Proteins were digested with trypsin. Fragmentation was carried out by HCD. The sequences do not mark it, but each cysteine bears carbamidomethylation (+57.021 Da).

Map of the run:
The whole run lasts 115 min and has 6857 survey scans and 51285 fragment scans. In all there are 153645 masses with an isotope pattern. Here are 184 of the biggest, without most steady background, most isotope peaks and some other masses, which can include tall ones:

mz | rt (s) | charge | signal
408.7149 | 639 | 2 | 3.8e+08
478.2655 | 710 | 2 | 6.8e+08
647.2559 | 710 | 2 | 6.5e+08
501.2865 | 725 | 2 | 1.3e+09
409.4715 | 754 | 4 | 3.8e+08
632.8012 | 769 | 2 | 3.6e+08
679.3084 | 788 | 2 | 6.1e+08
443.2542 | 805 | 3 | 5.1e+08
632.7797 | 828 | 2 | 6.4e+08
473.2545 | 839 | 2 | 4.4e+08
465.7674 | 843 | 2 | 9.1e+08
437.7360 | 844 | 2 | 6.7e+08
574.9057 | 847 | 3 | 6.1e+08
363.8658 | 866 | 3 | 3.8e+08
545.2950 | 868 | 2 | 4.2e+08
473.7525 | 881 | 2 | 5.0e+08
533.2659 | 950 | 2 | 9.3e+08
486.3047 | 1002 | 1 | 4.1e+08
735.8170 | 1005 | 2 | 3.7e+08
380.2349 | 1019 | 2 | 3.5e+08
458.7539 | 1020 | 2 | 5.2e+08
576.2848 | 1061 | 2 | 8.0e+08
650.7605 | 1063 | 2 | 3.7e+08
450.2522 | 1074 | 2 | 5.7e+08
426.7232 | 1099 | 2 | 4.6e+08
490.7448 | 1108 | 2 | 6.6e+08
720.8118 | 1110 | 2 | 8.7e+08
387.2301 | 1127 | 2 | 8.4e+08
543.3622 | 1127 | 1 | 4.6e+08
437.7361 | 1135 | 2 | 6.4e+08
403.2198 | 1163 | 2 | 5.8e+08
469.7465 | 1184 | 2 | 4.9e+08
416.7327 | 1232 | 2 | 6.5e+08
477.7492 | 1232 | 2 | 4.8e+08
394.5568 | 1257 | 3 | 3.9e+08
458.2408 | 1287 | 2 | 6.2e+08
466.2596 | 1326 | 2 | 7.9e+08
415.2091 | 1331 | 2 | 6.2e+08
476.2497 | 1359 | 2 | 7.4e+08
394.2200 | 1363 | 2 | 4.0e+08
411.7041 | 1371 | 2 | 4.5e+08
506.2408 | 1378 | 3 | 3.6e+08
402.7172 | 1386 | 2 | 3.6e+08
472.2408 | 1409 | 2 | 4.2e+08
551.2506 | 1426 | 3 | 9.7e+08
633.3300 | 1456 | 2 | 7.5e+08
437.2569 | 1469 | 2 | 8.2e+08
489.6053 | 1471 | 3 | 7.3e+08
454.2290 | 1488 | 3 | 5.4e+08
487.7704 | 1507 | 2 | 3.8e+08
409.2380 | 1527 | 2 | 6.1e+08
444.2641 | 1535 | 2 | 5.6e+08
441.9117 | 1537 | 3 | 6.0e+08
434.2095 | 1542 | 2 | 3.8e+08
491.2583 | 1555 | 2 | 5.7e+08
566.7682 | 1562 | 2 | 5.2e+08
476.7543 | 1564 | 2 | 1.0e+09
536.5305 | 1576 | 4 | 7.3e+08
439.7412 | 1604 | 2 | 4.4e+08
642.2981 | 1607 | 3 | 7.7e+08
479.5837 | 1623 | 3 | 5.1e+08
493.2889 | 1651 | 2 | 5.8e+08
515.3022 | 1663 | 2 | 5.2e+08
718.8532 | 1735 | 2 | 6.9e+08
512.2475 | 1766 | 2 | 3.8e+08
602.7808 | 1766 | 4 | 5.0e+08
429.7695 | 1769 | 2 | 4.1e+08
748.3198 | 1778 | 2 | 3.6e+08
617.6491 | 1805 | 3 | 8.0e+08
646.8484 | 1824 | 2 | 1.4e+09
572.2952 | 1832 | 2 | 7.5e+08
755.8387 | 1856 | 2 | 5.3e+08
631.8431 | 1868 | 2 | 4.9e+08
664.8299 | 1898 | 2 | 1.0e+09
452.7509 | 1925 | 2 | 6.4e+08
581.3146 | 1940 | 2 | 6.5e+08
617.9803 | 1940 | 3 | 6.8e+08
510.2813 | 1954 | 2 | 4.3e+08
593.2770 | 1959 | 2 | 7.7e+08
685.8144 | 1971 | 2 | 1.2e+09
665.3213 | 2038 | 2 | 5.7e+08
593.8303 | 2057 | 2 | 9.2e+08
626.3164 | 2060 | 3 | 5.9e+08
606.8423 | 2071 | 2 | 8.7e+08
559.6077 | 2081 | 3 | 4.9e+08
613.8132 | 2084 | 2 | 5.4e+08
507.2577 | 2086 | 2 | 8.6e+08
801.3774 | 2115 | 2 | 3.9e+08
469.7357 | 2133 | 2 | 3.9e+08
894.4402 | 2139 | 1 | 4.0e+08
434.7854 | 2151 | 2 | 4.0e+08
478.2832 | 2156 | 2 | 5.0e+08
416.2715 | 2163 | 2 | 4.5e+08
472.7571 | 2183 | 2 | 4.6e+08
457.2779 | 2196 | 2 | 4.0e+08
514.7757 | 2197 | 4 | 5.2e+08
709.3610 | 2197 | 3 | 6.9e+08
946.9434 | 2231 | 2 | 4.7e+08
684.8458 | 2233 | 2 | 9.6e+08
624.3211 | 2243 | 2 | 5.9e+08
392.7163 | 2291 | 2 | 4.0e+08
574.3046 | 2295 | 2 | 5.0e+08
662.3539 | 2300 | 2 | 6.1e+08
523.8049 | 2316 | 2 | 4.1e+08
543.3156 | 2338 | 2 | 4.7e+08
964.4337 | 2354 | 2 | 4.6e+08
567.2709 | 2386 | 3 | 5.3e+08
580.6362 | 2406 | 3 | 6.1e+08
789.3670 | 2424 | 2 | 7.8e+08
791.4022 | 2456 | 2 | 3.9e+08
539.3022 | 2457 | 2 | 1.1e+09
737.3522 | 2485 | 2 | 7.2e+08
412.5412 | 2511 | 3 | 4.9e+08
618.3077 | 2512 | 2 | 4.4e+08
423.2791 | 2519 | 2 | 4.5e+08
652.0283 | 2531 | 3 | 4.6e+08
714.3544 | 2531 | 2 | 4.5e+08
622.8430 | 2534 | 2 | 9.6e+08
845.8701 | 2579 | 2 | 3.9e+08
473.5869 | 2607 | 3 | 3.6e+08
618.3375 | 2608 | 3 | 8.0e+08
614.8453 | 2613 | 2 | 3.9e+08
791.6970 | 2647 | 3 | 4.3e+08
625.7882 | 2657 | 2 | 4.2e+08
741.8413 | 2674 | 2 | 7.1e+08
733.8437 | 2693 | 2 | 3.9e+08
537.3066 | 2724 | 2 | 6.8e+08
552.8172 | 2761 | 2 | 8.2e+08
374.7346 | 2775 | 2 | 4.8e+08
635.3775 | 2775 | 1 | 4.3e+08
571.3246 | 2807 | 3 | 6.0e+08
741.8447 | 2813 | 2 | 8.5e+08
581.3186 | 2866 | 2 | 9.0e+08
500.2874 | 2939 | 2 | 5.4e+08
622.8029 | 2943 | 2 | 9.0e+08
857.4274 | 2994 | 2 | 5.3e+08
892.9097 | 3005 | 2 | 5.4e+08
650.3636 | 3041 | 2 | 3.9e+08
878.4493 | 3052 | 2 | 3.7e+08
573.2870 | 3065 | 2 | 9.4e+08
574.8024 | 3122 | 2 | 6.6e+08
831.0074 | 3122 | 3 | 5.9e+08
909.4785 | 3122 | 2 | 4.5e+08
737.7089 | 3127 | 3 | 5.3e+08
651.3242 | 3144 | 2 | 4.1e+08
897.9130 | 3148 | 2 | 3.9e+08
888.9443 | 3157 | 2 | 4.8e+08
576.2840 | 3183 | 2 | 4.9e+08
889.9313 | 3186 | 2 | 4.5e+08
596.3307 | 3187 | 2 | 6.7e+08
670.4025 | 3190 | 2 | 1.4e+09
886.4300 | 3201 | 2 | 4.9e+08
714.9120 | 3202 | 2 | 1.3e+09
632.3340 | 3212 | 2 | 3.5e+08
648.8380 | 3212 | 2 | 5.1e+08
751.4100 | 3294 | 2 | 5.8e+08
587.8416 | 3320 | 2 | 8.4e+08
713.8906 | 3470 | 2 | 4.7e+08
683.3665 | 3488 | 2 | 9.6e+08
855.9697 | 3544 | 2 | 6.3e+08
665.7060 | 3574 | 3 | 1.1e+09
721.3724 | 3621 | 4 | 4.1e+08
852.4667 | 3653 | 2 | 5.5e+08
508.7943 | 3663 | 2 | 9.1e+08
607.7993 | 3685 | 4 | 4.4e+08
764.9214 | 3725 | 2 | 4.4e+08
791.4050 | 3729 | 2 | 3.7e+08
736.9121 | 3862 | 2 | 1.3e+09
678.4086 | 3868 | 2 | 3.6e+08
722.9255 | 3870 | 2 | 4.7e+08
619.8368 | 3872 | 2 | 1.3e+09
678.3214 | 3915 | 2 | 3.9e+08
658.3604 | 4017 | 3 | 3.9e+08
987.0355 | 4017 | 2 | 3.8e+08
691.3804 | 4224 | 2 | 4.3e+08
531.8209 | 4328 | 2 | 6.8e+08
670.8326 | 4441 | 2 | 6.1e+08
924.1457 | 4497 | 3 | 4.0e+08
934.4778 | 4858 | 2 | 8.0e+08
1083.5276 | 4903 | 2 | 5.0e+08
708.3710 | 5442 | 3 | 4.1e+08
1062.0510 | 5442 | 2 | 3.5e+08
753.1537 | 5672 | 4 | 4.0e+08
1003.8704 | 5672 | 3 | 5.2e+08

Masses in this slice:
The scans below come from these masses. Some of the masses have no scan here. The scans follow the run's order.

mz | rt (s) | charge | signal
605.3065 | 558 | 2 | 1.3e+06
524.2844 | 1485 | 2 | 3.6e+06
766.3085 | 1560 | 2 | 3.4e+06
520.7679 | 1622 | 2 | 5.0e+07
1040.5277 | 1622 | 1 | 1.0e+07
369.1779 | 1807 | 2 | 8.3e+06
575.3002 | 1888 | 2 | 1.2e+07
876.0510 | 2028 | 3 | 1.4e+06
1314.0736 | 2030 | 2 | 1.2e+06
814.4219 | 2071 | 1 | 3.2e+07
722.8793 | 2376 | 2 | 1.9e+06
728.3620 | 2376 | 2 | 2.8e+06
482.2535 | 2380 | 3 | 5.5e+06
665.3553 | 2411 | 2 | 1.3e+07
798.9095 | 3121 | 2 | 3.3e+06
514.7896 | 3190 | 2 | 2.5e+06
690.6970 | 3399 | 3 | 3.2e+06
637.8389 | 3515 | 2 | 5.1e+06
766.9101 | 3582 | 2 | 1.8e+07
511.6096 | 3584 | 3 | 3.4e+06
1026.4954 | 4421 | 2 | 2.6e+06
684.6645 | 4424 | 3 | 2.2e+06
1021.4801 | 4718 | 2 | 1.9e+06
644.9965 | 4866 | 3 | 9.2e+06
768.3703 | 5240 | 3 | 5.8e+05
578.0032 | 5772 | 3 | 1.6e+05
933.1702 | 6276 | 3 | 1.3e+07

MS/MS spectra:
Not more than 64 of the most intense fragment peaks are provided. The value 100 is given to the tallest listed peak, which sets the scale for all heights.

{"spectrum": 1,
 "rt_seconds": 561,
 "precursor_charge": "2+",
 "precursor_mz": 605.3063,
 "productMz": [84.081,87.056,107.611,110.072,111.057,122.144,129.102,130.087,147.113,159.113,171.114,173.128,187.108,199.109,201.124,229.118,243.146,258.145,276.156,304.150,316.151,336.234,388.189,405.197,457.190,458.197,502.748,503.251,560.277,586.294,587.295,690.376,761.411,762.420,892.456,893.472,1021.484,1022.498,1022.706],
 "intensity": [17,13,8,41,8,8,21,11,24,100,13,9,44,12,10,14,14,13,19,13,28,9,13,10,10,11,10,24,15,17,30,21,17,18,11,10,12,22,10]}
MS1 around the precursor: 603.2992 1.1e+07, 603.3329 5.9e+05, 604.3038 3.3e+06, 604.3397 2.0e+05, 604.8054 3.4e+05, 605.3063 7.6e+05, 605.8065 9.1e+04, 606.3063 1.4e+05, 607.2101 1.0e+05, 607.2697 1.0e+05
Fragment annotation: 147.113 y1 +K, 690.376 y6, 761.411 y7 +A, 892.456 y8 +M, 1021.484 y9 +E, 187.108 b2 +SV, 316.151 b3 +E, 129.102 y1-H2O, 130.087 y1-NH3, 502.748 y9-NH3^2, 159.113 a2, 84.081 imm(K-NH3), 87.056 imm(N), 503.251 y9-NH3^2 M+1, 762.420 y7 M+1
Sequences that fit:
* SVEMATAENKK at M+2 99%

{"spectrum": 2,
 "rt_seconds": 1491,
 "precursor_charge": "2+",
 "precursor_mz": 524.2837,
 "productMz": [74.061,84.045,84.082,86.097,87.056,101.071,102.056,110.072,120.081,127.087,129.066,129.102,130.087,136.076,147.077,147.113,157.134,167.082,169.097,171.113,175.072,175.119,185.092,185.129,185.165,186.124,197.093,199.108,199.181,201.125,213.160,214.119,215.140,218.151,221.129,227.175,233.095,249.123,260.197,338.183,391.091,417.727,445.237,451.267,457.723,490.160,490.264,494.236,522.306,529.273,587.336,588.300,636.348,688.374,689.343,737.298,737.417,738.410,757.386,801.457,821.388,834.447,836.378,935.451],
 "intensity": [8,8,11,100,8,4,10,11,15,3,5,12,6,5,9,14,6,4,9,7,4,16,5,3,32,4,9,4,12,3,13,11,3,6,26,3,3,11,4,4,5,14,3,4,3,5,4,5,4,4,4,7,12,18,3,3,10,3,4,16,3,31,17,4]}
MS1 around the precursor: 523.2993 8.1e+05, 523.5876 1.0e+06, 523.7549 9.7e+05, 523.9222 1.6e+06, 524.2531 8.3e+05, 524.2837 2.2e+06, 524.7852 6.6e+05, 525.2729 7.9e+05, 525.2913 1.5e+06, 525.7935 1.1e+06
Fragment annotation: 175.119 y1 +R, 338.183 y2 +Y, 451.267 y3 +L, 522.306 y4 +A, 636.348 y5 +N, 834.447 y7 +PT, 417.727 y7^2, 214.119 b2 +VN, 197.093 b2-NH3, 186.124 a2, 74.061 imm(T), 86.097 imm(L/I), 87.056 imm(N), 136.076 imm(Y)
Sequences that fit:
* VNPTNALYR 99%

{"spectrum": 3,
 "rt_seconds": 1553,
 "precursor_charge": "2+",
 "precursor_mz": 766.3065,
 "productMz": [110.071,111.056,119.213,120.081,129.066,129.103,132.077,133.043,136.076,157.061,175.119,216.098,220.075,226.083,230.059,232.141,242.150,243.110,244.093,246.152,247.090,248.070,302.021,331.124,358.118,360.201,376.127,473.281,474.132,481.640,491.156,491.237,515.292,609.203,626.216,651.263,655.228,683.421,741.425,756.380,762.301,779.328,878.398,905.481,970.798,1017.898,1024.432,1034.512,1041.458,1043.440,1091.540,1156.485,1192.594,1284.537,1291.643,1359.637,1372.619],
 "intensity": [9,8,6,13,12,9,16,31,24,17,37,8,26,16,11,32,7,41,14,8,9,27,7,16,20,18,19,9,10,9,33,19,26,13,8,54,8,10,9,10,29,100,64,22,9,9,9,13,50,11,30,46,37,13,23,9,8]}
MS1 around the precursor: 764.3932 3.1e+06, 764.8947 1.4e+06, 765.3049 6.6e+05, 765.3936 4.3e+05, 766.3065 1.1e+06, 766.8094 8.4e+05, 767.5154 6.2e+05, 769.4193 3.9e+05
Fragment annotation: 175.119 y1 +R, 232.141 y2 +G, 360.201 y3 +Q, 491.237 y4 +M, 651.263 y5 +C, 779.328 y6 +Q, 878.398 y7 +V, 1041.458 y8 +Y, 1156.485 y9 +D, 1284.537 y10 +Q, 248.070 b2 +CS, 376.127 b3 +Q, 491.156 b4 +D, 762.301 y6-NH3, 1024.432 y8-NH3, 230.059 b2-H2O, 358.118 b3-H2O, 474.132 b4-NH3, 133.043 a1, 220.075 a2, 216.098 SQ internal, 244.093 QD internal, 331.124 SQD internal, 136.076 imm(Y)
Sequences that fit:
* CSQDYVQCMQGR 99%

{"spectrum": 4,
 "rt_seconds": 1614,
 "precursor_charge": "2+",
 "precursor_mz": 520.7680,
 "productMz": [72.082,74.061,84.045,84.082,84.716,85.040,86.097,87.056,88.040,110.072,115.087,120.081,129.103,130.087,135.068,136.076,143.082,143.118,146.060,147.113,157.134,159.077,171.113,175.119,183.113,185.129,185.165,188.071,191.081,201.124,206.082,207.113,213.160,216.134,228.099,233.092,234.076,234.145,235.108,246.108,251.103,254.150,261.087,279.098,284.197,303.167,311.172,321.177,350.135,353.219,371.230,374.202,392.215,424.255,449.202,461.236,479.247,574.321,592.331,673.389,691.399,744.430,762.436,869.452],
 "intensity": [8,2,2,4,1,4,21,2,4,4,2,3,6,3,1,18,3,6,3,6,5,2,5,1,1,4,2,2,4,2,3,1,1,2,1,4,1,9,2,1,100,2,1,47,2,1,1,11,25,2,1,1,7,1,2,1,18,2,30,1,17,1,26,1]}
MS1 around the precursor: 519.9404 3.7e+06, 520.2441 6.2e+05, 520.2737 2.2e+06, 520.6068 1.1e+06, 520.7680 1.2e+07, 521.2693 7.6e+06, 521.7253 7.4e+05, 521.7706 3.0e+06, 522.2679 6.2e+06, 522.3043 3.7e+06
Fragment annotation: 147.113 y1 +K, 234.145 y2 +S, 321.177 y3 +S, 392.215 y4 +A, 479.247 y5 +S, 592.331 y6 +L, 691.399 y7 +V, 762.436 y8 +A, 279.098 b2 +DY, 350.135 b3 +A, 449.202 b4 +V, 129.103 y1-H2O, 130.087 y1-NH3, 216.134 y2-H2O, 303.167 y3-H2O, 374.202 y4-H2O, 461.236 y5-H2O, 574.321 y6-H2O, 673.389 y7-H2O, 744.430 y8-H2O, 261.087 b2-H2O, 88.040 a1, 251.103 a2, 143.118 AV-CO internal, 159.077 SA internal, 171.113 AV internal, 183.113 LS-H2O internal, 185.165 VL-CO internal, 201.124 LS internal, 207.113 YA-CO internal, 213.160 VL internal, 228.099 SAS-H2O internal, 235.108 YA internal, 246.108 SAS internal, 284.197 AVL internal, 371.230 AVLS internal, 72.082 imm(V), 84.082 imm(K-NH3), 86.097 imm(L/I), 136.076 imm(Y)
Sequences that fit:
* DYAVLSASSK 99%

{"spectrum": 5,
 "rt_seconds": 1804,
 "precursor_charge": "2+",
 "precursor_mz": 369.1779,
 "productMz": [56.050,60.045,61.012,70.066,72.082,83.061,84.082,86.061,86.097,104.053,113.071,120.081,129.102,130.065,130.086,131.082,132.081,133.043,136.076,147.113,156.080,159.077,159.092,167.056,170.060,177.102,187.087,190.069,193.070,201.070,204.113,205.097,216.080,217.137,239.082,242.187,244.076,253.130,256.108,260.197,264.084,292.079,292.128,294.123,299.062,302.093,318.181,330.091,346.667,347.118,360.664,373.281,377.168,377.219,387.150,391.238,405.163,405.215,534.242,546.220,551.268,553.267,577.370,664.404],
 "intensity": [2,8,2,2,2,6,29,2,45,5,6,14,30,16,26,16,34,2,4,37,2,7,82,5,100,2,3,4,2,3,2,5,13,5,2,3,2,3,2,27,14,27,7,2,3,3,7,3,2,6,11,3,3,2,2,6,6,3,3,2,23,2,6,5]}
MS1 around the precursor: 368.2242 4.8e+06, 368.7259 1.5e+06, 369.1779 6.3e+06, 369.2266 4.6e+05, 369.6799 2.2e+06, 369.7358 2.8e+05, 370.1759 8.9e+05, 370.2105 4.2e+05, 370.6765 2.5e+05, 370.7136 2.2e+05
Fragment annotation: no assignments
Sequences that fit: unknown

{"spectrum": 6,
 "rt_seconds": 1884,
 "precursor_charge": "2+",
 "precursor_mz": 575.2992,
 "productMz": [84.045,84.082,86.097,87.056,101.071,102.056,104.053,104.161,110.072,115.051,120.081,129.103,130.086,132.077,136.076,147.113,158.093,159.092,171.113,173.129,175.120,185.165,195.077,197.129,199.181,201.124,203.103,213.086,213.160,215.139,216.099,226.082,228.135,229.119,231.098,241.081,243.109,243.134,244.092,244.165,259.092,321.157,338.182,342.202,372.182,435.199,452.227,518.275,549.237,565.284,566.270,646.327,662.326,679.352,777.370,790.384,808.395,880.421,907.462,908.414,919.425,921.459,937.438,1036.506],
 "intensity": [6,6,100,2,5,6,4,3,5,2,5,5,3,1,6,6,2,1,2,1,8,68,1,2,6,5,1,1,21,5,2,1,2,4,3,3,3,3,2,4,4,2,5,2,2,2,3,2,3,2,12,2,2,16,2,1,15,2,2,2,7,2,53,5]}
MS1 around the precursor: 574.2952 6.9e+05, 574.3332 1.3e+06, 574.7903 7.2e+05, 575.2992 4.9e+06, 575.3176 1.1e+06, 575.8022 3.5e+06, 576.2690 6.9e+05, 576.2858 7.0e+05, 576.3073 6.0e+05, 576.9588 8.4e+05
Fragment annotation: 175.120 y1 +R, 338.182 y2 +Y, 452.227 y3 +N, 566.270 y4 +N, 679.352 y5 +L, 808.395 y6 +E, 937.438 y7 +E, 1036.506 y8 +V, 213.160 b2 +LV, 342.202 b3 +E, 158.093 y1-NH3, 321.157 y2-NH3, 435.199 y3-NH3, 549.237 y4-NH3, 662.326 y5-NH3, 790.384 y6-H2O, 919.425 y7-H2O, 185.165 a2, 201.124 VE-CO internal, 215.139 EL-CO internal, 228.135 LN internal, 229.119 VE internal, 231.098 EE-CO internal, 241.081 EE-H2O internal, 243.134 EL internal, 259.092 EE internal, 84.045 imm(E-H2O), 86.097 imm(L/I), 87.056 imm(N), 102.056 imm(E), 136.076 imm(Y)
Sequences that fit:
* LVEELNNYR 99%

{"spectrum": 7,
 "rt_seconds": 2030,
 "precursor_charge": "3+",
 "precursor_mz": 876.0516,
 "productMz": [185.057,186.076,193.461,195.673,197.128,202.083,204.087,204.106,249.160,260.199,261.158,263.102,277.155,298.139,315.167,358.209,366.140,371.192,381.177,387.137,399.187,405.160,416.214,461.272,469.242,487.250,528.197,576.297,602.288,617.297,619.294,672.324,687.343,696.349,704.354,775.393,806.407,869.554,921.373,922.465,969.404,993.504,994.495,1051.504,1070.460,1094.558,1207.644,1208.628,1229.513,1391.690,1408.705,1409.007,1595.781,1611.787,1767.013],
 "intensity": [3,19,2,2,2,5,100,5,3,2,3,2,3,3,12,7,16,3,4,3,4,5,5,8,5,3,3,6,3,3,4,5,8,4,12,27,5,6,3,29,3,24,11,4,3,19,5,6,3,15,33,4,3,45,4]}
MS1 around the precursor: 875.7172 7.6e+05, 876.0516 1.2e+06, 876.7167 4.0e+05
Fragment annotation: 260.199 y2 +IK, 461.272 y4 +SN, 576.297 y5 +D, 704.354 y6 +Q, 775.393 y7 +A, 922.465 y8 +F, 993.504 y9 +A, 1094.558 y10 +T, 1207.644 y11 +L, 202.083 b2 +SN, 315.167 b3 +L, 416.214 b4 +T, 487.250 b5 +A, 185.057 b2-NH3, 298.139 b3-NH3, 399.187 b4-NH3, 469.242 b5-H2O, 617.297 b6-NH3, 687.343 b7-H2O, 186.076 oxonium HexNAc-H2O, 204.087 oxonium HexNAc, 366.140 oxonium HexHexNAc, 528.197 oxonium Hex2HexNAc, 806.407 Y1^2, 1408.705 Y0, 1611.787 Y1
Sequences that fit:
* SN(HexNAc2Hex5)LTAFAQDSNIK at M+1 90%

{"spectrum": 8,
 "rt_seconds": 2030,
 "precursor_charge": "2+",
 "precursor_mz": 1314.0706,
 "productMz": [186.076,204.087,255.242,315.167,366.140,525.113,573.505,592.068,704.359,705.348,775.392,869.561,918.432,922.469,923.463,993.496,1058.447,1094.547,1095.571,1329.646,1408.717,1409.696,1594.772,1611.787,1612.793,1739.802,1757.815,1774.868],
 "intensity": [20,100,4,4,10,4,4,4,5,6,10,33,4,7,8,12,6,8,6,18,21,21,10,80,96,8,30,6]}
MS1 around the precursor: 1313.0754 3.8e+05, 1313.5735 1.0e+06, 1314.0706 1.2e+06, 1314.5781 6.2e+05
Fragment annotation: 704.359 y6, 775.392 y7 +A, 922.469 y8 +F, 993.496 y9 +A, 1094.547 y10 +T, 315.167 b3 +SNL, 705.348 b7, 186.076 oxonium HexNAc-H2O, 204.087 oxonium HexNAc, 366.140 oxonium HexHexNAc, 1408.717 Y0, 1611.787 Y1, 1612.793 Y1 M+1
Sequences that fit:
* SN(HexNAc2Hex5)LTAFAQDSNIK at M+2 90%

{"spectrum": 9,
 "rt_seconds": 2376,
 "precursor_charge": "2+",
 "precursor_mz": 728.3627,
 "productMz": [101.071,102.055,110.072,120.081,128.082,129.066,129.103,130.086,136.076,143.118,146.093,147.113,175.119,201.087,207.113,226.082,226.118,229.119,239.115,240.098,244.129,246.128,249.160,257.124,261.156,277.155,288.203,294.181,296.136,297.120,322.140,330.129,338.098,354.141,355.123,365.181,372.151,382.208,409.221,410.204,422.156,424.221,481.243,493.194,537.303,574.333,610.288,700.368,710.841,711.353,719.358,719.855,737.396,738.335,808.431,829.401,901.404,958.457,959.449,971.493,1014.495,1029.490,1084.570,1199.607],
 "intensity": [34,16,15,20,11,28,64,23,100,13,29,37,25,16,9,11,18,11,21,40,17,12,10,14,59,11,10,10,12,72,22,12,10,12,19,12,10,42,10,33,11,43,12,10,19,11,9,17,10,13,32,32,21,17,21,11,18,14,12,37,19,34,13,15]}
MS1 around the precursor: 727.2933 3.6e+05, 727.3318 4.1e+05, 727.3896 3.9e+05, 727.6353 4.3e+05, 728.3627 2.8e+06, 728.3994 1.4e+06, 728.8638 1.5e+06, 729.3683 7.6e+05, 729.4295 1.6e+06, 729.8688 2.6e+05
Fragment annotation: 147.113 y1 +K, 261.156 y2 +N, 424.221 y3 +Y, 537.303 y4 +L, 700.368 y5 +Y, 829.401 y6 +E, 958.457 y7 +E, 1029.490 y8 +A, 1199.607 y10 +GL, 257.124 b2 +QQ, 129.103 y1-H2O, 130.086 y1-NH3, 244.129 y2-NH3, 239.115 b2-H2O, 240.098 b2-NH3, 296.136 b3-H2O, 297.120 b3-NH3, 409.221 b4-H2O, 410.204 b4-NH3, 481.243 b5-NH3, 610.288 b6-NH3, 738.335 b7-H2O, 901.404 b8-H2O, 1014.495 b9-H2O, 101.071 a1, 719.358 p-H2O^2, 719.855 p-NH3^2, 201.087 AE internal, 249.160 YL-CO internal, 277.155 YL internal, 330.129 AEE internal, 422.156 EEY internal, 493.194 AEEY internal, 102.055 imm(E), 136.076 imm(Y)
Sequences that fit:
* QQGLAEEYLYNK 99%

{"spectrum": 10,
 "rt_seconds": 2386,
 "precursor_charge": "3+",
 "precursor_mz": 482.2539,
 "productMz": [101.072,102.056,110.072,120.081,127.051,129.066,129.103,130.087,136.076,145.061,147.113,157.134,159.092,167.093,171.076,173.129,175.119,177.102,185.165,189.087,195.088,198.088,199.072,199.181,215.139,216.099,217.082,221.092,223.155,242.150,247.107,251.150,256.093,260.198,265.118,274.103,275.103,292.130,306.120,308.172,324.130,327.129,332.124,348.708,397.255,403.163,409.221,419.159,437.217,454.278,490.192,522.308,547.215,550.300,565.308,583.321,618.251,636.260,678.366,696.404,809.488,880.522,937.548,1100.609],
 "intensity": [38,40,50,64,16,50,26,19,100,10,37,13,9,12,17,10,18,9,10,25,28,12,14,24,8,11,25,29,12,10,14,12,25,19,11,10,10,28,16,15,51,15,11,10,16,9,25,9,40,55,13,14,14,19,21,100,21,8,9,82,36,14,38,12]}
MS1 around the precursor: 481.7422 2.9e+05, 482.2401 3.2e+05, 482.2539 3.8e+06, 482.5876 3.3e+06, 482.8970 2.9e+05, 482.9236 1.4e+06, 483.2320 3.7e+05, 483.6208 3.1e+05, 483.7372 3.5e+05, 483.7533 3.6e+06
Fragment annotation: 147.113 y1 +K, 260.198 y2 +I, 397.255 y3 +H, 454.278 y4 +G, 583.321 y5 +E, 696.404 y6 +I, 348.708 y6^2, 809.488 y7 +L, 880.522 y8 +A, 937.548 y9 +G, 1100.609 y10 +Y, 129.066 b2 +AG, 216.099 b3 +S, 636.260 b7, 129.103 y1-H2O, 130.087 y1-NH3, 565.308 y5-H2O, 198.088 b3-H2O, 327.129 b4-H2O, 490.192 b5-H2O, 547.215 b6-H2O, 618.251 b7-H2O, 101.072 a2, 127.051 GS-H2O internal, 145.061 GS internal, 167.093 GH-CO internal, 189.087 SE-CO internal, 195.088 GH internal, 199.072 SE-H2O internal, 217.082 SE internal, 221.092 YG internal, 223.155 HI-CO internal, 242.150 GAL internal, 251.150 HI internal, 256.093 GSE-H2O internal, 274.103 GSE internal, 292.130 YGA internal, 306.120 EGH-H2O internal, 308.172 GHI internal, 324.130 EGH internal, 437.217 IEGH internal, 102.056 imm(E), 110.072 imm(H), 136.076 imm(Y)
Sequences that fit:
* AGSEYGALIEGHIK 99%

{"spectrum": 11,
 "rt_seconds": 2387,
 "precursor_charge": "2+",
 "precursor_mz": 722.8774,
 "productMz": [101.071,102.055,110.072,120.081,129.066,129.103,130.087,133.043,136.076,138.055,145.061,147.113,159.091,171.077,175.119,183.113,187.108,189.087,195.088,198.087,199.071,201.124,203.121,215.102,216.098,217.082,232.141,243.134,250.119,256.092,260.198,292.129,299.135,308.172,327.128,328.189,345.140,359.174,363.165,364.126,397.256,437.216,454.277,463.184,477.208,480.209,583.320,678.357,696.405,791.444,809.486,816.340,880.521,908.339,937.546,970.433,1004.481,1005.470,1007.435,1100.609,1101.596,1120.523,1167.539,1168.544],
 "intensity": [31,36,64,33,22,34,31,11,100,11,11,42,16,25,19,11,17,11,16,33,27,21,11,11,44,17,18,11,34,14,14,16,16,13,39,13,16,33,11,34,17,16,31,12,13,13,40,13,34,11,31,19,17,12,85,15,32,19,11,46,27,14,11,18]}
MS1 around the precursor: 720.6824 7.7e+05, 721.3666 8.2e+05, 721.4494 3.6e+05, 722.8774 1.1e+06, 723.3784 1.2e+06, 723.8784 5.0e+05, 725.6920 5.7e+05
The same neutral mass as scan 10, at another charge and at about the same time. The peaks in common include scan 10's y3, y4, y5, y6, y7, y8, y9 and y10.
Fragment annotation: 147.113 y1 +K, 260.198 y2 +I, 397.256 y3 +H, 454.277 y4 +G, 583.320 y5 +E, 696.405 y6 +I, 809.486 y7 +L, 880.521 y8 +A, 937.546 y9 +G, 1100.609 y10 +Y, 129.066 b2 +AG, 216.098 b3 +S, 345.140 b4 +E, 129.103 y1-H2O, 130.087 y1-NH3, 678.357 y13-H2O^2, 198.087 b3-H2O, 327.128 b4-H2O, 1167.539 b12-H2O, 101.071 a2, 145.061 GS internal, 189.087 SE-CO internal, 195.088 GH internal, 199.071 SE-H2O internal, 217.082 SE internal, 243.134 IE internal, 292.129 YGA internal, 308.172 GHI internal, 437.216 IEGH internal, 102.055 imm(E), 110.072 imm(H), 136.076 imm(Y)
Sequences that fit:
* AGSEYGALIEGHIK 99%

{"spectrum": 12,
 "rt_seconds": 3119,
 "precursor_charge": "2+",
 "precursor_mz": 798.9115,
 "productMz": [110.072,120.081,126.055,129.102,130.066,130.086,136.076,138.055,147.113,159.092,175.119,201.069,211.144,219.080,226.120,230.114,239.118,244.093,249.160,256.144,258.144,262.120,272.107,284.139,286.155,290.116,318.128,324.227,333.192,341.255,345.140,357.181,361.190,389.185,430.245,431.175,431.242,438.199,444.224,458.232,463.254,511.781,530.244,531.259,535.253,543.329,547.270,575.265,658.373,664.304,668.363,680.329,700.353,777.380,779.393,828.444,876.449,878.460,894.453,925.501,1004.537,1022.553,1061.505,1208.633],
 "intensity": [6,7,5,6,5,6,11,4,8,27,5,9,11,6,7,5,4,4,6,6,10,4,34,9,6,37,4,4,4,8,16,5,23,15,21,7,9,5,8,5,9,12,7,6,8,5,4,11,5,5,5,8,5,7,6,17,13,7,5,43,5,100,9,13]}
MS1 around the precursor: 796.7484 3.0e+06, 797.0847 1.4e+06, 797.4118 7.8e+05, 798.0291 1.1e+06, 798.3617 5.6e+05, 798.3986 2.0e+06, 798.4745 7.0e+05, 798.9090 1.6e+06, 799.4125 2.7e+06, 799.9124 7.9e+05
Fragment annotation: 147.113 y1 +K, 828.444 y7, 925.501 y8 +P, 463.254 y8^2, 1022.553 y9 +P, 511.781 y9^2, 1208.633 y10 +W, 219.080 b2 +MS, 290.116 b3 +A, 389.185 b4 +V, 575.265 b5 +W, 129.102 y1-H2O, 130.086 y1-NH3, 341.255 y3-H2O, 1004.537 y9-H2O, 201.069 b2-H2O, 272.107 b3-H2O, 262.120 a3, 361.190 a4, 547.270 a5, 226.120 PQ internal, 244.093 QD internal, 256.144 WP-CO internal, 258.144 SAV internal, 284.139 WP internal, 286.155 VW internal, 438.199 PPQD internal, 444.224 SAVW internal, 535.253 PPPQD internal, 680.329 PPQDEL internal, 159.092 imm(W)
Sequences that fit:
* MSAVWPPPQDELVK 99%

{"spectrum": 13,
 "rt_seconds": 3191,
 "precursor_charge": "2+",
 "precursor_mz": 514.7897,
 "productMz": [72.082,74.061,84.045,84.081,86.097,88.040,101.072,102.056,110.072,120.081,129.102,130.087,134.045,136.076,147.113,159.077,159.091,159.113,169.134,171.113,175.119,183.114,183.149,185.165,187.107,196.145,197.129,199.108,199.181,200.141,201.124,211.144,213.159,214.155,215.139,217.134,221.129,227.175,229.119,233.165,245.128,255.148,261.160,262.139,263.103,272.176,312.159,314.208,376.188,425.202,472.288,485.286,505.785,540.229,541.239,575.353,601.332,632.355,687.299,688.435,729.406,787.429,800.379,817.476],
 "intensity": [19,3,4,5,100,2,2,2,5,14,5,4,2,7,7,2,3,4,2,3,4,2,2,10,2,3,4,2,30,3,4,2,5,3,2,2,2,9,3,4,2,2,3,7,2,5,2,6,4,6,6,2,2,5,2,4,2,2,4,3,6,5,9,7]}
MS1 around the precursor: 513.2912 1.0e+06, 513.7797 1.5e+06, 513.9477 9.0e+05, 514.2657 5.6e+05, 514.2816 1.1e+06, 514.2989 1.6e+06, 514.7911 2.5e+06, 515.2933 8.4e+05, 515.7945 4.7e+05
Fragment annotation: 175.119 y1 +R, 472.288 y4 +PLS, 601.332 y5 +E, 787.429 y7 +SV, 245.128 y2-NH3, 312.159 b3-NH3, 101.072 a1, 214.155 a2, 505.785 p-H2O^2, 72.082 imm(V), 84.045 imm(E-H2O), 86.097 imm(L/I), 102.056 imm(E)
Sequences that fit:
* QLSVEPLSR 40%
* anything else 60%

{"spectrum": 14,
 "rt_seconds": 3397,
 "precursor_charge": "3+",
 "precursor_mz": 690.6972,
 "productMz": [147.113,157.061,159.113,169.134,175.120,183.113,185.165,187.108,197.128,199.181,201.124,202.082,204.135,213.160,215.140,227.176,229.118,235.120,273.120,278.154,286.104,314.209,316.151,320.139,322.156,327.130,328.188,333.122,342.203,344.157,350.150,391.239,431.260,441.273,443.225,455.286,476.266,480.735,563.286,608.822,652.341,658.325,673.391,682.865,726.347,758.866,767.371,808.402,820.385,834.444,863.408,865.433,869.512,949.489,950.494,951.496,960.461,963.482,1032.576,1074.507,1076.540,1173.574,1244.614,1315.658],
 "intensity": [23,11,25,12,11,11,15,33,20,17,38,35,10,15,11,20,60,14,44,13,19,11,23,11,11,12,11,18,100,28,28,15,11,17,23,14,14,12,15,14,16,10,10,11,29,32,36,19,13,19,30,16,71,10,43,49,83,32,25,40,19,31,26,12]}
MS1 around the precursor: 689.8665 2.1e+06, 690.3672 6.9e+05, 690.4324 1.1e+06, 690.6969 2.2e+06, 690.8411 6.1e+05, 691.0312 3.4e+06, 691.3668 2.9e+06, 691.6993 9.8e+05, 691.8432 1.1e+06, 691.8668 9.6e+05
Fragment annotation: 147.113 y1 +K, 278.154 y2 +M, 391.239 y3 +L, 563.286 y5 +GD, 726.347 y6 +Y, 863.408 y7 +H, 960.461 y8 +P, 480.735 y8^2, 1074.507 y9 +N, 1173.574 y10 +V, 1244.614 y11 +A, 1315.658 y12 +A, 658.325 y12^2, 758.866 y14^2 +SN, 808.402 y15^2 +V, 229.118 b2 +LD, 342.203 b3 +I, 455.286 b4 +L, 201.124 a2, 314.209 a3, 159.113 VS-CO internal, 185.165 LV-CO internal, 187.108 VS internal, 199.181 IL-CO internal, 202.082 SN internal, 213.160 LV internal, 227.176 IL internal, 235.120 PH internal, 273.120 SNA internal, 344.157 SNAA internal, 441.273 DILV internal
Sequences that fit:
* LDILVSNAAVNPHYGDLMK 99%

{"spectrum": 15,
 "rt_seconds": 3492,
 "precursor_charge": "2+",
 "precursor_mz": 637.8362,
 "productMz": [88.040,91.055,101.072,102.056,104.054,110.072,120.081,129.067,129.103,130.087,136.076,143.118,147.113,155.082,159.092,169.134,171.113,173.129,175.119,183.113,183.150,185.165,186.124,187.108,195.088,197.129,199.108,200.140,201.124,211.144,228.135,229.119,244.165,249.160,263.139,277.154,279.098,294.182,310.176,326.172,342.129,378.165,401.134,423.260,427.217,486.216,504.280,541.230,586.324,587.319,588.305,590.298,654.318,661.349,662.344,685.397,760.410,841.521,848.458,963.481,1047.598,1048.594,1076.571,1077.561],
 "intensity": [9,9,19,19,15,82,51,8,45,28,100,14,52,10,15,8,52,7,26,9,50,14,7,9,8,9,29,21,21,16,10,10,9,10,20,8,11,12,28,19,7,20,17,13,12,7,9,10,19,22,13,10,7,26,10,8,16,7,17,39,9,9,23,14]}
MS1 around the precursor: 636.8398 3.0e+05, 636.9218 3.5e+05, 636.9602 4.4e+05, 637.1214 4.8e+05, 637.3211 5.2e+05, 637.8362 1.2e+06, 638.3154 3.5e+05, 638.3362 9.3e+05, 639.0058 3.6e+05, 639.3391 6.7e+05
Fragment annotation: 147.113 y1 +K, 310.176 y2 +Y, 423.260 y3 +L, 586.324 y4 +Y, 685.397 y5 +V, 848.458 y6 +Y, 963.481 y7 +D, 1076.571 y8 +L, 587.319 y9^2 +P, 199.108 b2 +TP, 427.217 b4 +LD, 129.103 y1-H2O, 130.087 y1-NH3, 294.182 b3-H2O, 171.113 a2, 326.172 PLD internal, 378.165 DYV internal, 541.230 DYVY internal, 588.305 PLDYV internal, 88.040 imm(D), 136.076 imm(Y)
Sequences that fit:
* TPLDYVYLYK 99%

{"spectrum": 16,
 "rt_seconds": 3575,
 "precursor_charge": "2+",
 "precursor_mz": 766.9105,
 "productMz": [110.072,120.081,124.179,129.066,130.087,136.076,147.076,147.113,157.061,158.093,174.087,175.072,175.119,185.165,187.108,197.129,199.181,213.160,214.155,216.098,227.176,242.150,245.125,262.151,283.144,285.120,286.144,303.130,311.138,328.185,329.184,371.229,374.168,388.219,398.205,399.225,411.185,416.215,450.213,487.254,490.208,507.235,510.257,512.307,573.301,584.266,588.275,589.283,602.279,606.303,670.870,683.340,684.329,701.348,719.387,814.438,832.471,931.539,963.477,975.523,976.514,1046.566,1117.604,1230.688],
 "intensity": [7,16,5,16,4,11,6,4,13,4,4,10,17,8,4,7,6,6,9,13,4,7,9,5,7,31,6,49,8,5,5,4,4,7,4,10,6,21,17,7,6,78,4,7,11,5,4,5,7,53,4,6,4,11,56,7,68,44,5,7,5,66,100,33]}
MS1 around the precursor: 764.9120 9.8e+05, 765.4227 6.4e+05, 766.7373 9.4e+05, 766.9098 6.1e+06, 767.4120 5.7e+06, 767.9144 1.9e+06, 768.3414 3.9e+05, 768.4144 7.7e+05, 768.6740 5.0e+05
Fragment annotation: 175.119 y1 +R, 262.151 y2 +S, 450.213 y4 +GM, 507.235 y5 +G, 606.303 y6 +V, 719.387 y7 +L, 832.471 y8 +L, 931.539 y9 +V, 1046.566 y10 +D, 1117.604 y11 +A, 1230.688 y12 +I, 175.072 b2 +SS, 303.130 b3 +Q, 416.215 b4 +I, 487.254 b5 +A, 602.279 b6 +D, 701.348 b7 +V, 814.438 b8 +L, 158.093 y1-NH3, 245.125 y2-NH3, 490.208 y5-NH3, 670.870 y13-H2O^2, 157.061 b2-H2O, 285.120 b3-H2O, 398.205 b4-H2O, 584.266 b6-H2O, 683.340 b7-H2O, 147.076 a2, 388.219 a4, 185.165 VL-CO internal, 199.181 LL-CO internal, 213.160 VL internal, 214.155 QI-CO internal, 216.098 SQ internal, 227.176 LL internal, 242.150 QI internal, 328.185 DVL internal, 329.184 SQI internal, 399.225 IADV internal
Sequences that fit:
* SSQIADVLLVGGMSR 99%

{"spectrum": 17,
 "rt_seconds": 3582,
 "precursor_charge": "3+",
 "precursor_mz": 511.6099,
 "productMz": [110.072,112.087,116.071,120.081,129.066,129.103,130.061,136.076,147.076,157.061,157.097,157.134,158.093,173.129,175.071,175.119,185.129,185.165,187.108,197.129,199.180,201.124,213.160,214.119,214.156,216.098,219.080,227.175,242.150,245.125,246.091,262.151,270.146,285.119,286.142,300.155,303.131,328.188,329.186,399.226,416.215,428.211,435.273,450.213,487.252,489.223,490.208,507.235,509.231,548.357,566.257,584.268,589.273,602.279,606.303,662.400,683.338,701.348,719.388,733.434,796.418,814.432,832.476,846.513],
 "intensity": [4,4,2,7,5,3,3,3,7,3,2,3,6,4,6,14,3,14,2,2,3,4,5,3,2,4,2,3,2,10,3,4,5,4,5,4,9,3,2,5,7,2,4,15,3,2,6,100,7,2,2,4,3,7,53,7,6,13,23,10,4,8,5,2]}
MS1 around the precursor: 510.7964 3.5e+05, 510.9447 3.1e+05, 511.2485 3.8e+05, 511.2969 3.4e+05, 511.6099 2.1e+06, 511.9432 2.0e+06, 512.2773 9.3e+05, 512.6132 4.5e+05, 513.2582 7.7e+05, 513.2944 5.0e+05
Same neutral mass as scan 16, at another charge and at about the same time. Recurring here: that scan's b8, y1, y2, y4, y5, y6, y7 and y8.
Fragment annotation: 175.119 y1 +R, 262.151 y2 +S, 450.213 y4 +GM, 507.235 y5 +G, 606.303 y6 +V, 719.388 y7 +L, 832.476 y8 +L, 175.071 b2 +SS, 303.131 b3 +Q, 416.215 b4 +I, 487.252 b5 +A, 602.279 b6 +D, 701.348 b7 +V, 814.432 b8 +L, 158.093 y1-NH3, 245.125 y2-NH3, 489.223 y5-H2O, 490.208 y5-NH3, 589.273 y6-NH3, 157.061 b2-H2O, 285.119 b3-H2O, 584.268 b6-H2O, 683.338 b7-H2O, 796.418 b8-H2O, 147.076 a2, 129.103 VG-CO internal, 157.097 VG internal, 157.134 IA-CO internal, 185.129 IA internal, 185.165 VL-CO internal, 199.180 LL-CO internal, 213.160 VL internal, 214.119 VGG internal, 214.156 QI-CO internal, 216.098 SQ internal, 219.080 MS internal, 227.175 LL internal, 242.150 QI internal, 246.091 GGM internal, 286.142 ADV internal, 300.155 IAD internal, 328.188 DVL internal, 399.226 IADV internal, 112.087 imm(R-NH3)
Sequences that fit:
* SSQIADVLLVGGMSR 99%

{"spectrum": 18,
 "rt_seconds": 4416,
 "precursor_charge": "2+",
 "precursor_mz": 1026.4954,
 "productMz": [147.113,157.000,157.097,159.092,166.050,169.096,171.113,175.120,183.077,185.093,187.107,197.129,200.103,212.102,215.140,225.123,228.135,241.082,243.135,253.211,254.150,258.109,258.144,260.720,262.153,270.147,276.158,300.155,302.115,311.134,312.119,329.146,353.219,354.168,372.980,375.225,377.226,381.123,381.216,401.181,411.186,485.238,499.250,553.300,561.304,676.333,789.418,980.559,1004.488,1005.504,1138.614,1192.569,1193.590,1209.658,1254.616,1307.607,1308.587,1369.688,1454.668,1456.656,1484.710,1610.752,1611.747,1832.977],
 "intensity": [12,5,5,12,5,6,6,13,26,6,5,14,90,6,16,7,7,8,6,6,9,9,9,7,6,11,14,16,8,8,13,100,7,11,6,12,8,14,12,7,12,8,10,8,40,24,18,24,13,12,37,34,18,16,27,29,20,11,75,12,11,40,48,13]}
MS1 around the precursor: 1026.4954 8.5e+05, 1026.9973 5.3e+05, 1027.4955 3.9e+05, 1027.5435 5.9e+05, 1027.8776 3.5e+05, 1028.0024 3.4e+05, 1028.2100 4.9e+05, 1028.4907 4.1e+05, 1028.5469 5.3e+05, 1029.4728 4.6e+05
Fragment annotation: 147.113 y1 +K, 276.158 y2 +E, 375.225 y3 +V, 561.304 y4 +W, 676.333 y5 +D, 789.418 y6 +L, 1192.569 y10, 1307.607 y11 +D, 1454.668 y12 +F, 1610.752 y14 +GV, 200.103 b2 +AQ, 329.146 b3 +E, 499.250 b5 +IG, 258.144 y2-H2O, 183.077 b2-NH3, 311.134 b3-H2O, 312.119 b3-NH3, 157.097 GV internal, 171.113 IG internal, 197.129 TL-H2O internal, 215.140 TL internal, 225.123 EI-H2O internal, 243.135 EI internal, 258.109 QE internal, 300.155 EIG internal, 302.115 DW internal, 401.181 DWV internal, 159.092 imm(W), 1611.747 y14 M+1
Sequences that fit:
* AQEIGVFDGMNTLDWVEK 99%
Apparently also in the isolation window: YGCWDCAGTPTFLFISR, 2+, precursor 1025.96. Ions: 175.120 y1, 262.153 y2, 381.123 b3, 980.559 y8, 1209.658 y11, 1369.688 y12

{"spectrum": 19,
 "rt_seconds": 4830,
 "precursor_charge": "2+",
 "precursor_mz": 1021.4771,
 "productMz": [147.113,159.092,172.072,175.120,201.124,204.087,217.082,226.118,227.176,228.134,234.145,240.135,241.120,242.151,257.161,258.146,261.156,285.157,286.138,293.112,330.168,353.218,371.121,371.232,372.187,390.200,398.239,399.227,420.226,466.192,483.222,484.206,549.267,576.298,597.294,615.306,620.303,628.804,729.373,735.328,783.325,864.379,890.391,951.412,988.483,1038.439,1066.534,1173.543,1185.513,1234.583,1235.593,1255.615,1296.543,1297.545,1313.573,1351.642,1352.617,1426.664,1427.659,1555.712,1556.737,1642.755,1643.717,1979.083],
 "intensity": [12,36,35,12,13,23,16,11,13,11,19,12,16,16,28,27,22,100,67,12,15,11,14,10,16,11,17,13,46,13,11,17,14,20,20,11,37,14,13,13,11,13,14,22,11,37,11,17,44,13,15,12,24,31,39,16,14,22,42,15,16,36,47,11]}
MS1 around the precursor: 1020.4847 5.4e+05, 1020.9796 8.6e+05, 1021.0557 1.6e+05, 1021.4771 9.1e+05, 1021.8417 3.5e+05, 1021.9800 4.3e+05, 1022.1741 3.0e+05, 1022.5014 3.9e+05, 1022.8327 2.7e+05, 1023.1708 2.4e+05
Fragment annotation: no assignments
Sequences that fit: unidentified

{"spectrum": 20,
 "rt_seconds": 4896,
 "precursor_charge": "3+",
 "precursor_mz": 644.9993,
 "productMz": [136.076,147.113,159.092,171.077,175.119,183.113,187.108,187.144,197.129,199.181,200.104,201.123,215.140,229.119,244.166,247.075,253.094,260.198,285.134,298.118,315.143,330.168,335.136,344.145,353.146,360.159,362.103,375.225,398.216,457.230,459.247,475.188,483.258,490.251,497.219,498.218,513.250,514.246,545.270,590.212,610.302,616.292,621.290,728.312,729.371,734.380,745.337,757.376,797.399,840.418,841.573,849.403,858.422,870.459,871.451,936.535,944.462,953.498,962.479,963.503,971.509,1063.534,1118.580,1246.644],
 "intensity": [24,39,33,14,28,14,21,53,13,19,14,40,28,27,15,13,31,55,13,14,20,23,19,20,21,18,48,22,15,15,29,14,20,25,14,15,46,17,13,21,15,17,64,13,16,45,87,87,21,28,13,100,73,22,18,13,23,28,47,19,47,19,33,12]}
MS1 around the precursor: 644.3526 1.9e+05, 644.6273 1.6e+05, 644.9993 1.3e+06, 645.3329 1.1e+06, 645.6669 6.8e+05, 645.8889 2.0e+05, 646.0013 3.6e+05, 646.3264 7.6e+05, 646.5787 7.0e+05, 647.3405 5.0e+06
Fragment annotation: 147.113 y1 +K, 260.198 y2 +I, 375.225 y3 +D, 490.251 y4 +D, 621.290 y5 +M, 734.380 y6 +L, 849.403 y7 +D, 962.479 y8 +L, 1063.534 y9 +T, 398.216 b3 +IFH, 513.250 b4 +D, 757.376 b6 +ML, 870.459 b7 +L, 971.509 b8 +T, 944.462 y8-H2O, 953.498 b8-H2O, 330.168 TLD internal, 344.145 DDI internal, 360.159 DML internal, 362.103 MDD internal, 475.188 DLMD internal, 497.219 HDML internal
Sequences that fit:
* IFHDMLLTLDLMDDIK 99%
Apparently also in the isolation window: QASTIWQFLLGNDFHR, 3+, precursor 645.00. Ions: 175.119 y1, 200.104 b2, 459.247 y3, 745.337 y6, 858.422 y7, 1118.580 y9

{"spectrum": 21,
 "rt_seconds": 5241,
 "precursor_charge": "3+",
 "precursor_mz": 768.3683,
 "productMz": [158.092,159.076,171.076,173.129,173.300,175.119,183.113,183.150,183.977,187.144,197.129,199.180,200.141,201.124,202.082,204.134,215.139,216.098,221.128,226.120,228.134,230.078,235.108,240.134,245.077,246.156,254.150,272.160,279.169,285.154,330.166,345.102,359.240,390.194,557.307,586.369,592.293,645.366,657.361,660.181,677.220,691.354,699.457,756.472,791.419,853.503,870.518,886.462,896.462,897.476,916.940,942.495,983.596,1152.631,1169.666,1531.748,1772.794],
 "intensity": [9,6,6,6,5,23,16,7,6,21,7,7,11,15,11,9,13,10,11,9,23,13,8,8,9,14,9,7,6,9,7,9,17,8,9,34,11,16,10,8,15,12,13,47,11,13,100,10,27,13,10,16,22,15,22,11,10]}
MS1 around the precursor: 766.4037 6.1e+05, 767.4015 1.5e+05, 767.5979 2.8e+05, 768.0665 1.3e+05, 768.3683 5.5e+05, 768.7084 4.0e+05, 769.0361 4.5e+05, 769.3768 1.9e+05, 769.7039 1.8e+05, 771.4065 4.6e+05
Fragment annotation: 175.119 y1 +R, 246.156 y2 +A, 359.240 y3 +L, 586.369 y5 +NI, 699.457 y6 +L, 756.472 y7 +G, 870.518 y8 +N, 983.596 y9 +L, 1169.666 y11 +DA, 230.078 b2 +DN, 345.102 b3 +D, 677.220 b6 +SNM, 158.092 y1-NH3, 1152.631 y11-NH3, 202.082 a2, 200.141 NL-CO internal, 216.098 TN internal, 228.134 NL internal, 245.077 ED internal, 285.154 LNG internal
Sequences that fit:
* DNDSNMTNLEDALNGLNILAR 99%

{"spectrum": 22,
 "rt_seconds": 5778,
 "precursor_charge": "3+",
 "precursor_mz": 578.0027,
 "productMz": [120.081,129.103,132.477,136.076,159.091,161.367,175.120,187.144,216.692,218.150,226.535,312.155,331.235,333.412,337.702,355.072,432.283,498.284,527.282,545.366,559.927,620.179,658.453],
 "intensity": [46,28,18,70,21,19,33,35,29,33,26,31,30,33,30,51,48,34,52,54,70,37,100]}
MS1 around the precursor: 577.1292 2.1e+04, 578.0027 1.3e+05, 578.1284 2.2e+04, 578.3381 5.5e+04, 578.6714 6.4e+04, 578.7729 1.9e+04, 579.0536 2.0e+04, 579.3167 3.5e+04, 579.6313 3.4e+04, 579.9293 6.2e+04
Fragment annotation: 218.150 y2 +AK, 331.235 y3 +I, 432.283 y4 +T, 545.366 y5 +L, 658.453 y6 +L, 527.282 b5, 129.103 y1-H2O, 136.076 imm(Y)
Sequences that fit:
* LGLNEYIGDVLLTIAK 90%

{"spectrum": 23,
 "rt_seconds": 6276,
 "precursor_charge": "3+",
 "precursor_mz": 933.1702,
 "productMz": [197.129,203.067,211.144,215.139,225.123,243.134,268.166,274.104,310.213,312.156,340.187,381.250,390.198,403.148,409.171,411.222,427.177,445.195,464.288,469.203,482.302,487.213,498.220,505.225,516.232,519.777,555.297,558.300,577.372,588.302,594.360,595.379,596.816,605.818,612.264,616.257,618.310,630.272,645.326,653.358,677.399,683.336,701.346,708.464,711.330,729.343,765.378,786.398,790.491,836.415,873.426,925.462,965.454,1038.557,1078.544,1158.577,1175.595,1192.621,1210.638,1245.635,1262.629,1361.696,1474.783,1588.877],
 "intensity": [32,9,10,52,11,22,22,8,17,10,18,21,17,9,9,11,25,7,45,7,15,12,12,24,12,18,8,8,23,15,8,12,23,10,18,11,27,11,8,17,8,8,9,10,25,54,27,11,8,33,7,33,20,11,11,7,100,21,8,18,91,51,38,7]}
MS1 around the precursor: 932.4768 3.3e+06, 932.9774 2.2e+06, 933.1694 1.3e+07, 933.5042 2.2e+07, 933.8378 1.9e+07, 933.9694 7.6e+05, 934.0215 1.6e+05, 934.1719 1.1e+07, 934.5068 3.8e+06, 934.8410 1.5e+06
Fragment annotation: 390.198 y3 +NEK, 505.225 y4 +D, 618.310 y5 +L, 765.378 y6 +F, 836.415 y7 +A, 965.454 y8 +E, 1078.544 y9 +L, 1175.595 y10 +P, 588.302 y10^2, 1262.629 y11 +S, 1361.696 y12 +V, 1474.783 y13 +L, 243.134 b2 +EI, 445.195 b4 +SD, 516.232 b5 +A, 630.272 b7 +GG, 729.343 b8 +V, 925.462 b10 +PV, 1038.557 b11 +I, 1210.638 b13 +AT, 487.213 y4-H2O, 1158.577 y10-NH3, 225.123 b2-H2O, 312.156 b3-H2O, 498.220 b5-H2O, 612.264 b7-H2O, 711.330 b8-H2O, 1192.621 b13-H2O, 215.139 a2, 701.346 a8, 197.129 VP internal, 203.067 SD internal, 211.144 PL internal, 274.104 SDA internal, 310.213 PVI internal, 340.187 PLE internal, 381.250 PVIA internal, 411.222 PLEA internal, 482.302 PVIAT internal, 595.379 PVIATI internal
Sequences that fit:
* EISDAGGVPVIATILVSPLEAFLDNEK 99%

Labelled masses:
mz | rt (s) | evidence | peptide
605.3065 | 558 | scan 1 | SVEMATAENKK at M+2
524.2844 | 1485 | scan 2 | VNPTNALYR
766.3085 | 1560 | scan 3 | CSQDYVQCMQGR
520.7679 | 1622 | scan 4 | DYAVLSASSK
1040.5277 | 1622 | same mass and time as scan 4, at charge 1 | DYAVLSASSK
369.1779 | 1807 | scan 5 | no label
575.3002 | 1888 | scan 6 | LVEELNNYR
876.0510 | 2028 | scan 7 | SN(HexNAc2Hex5)LTAFAQDSNIK at M+1
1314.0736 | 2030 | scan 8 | SN(HexNAc2Hex5)LTAFAQDSNIK at M+2
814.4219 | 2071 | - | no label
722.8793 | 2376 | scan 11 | AGSEYGALIEGHIK
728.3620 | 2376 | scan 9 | QQGLAEEYLYNK
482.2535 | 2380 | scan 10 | AGSEYGALIEGHIK
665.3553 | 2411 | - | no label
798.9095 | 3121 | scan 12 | MSAVWPPPQDELVK
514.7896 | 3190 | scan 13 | QLSVEPLSR (only a guess)
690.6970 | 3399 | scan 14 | LDILVSNAAVNPHYGDLMK
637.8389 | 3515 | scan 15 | TPLDYVYLYK
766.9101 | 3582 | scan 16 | SSQIADVLLVGGMSR
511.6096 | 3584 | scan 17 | SSQIADVLLVGGMSR
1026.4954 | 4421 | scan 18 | AQEIGVFDGMNTLDWVEK
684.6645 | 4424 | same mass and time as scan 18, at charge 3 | AQEIGVFDGMNTLDWVEK
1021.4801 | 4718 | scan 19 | no label
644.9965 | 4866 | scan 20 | IFHDMLLTLDLMDDIK
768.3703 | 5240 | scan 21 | DNDSNMTNLEDALNGLNILAR
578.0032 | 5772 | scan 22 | LGLNEYIGDVLLTIAK
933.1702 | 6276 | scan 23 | EISDAGGVPVIATILVSPLEAFLDNEK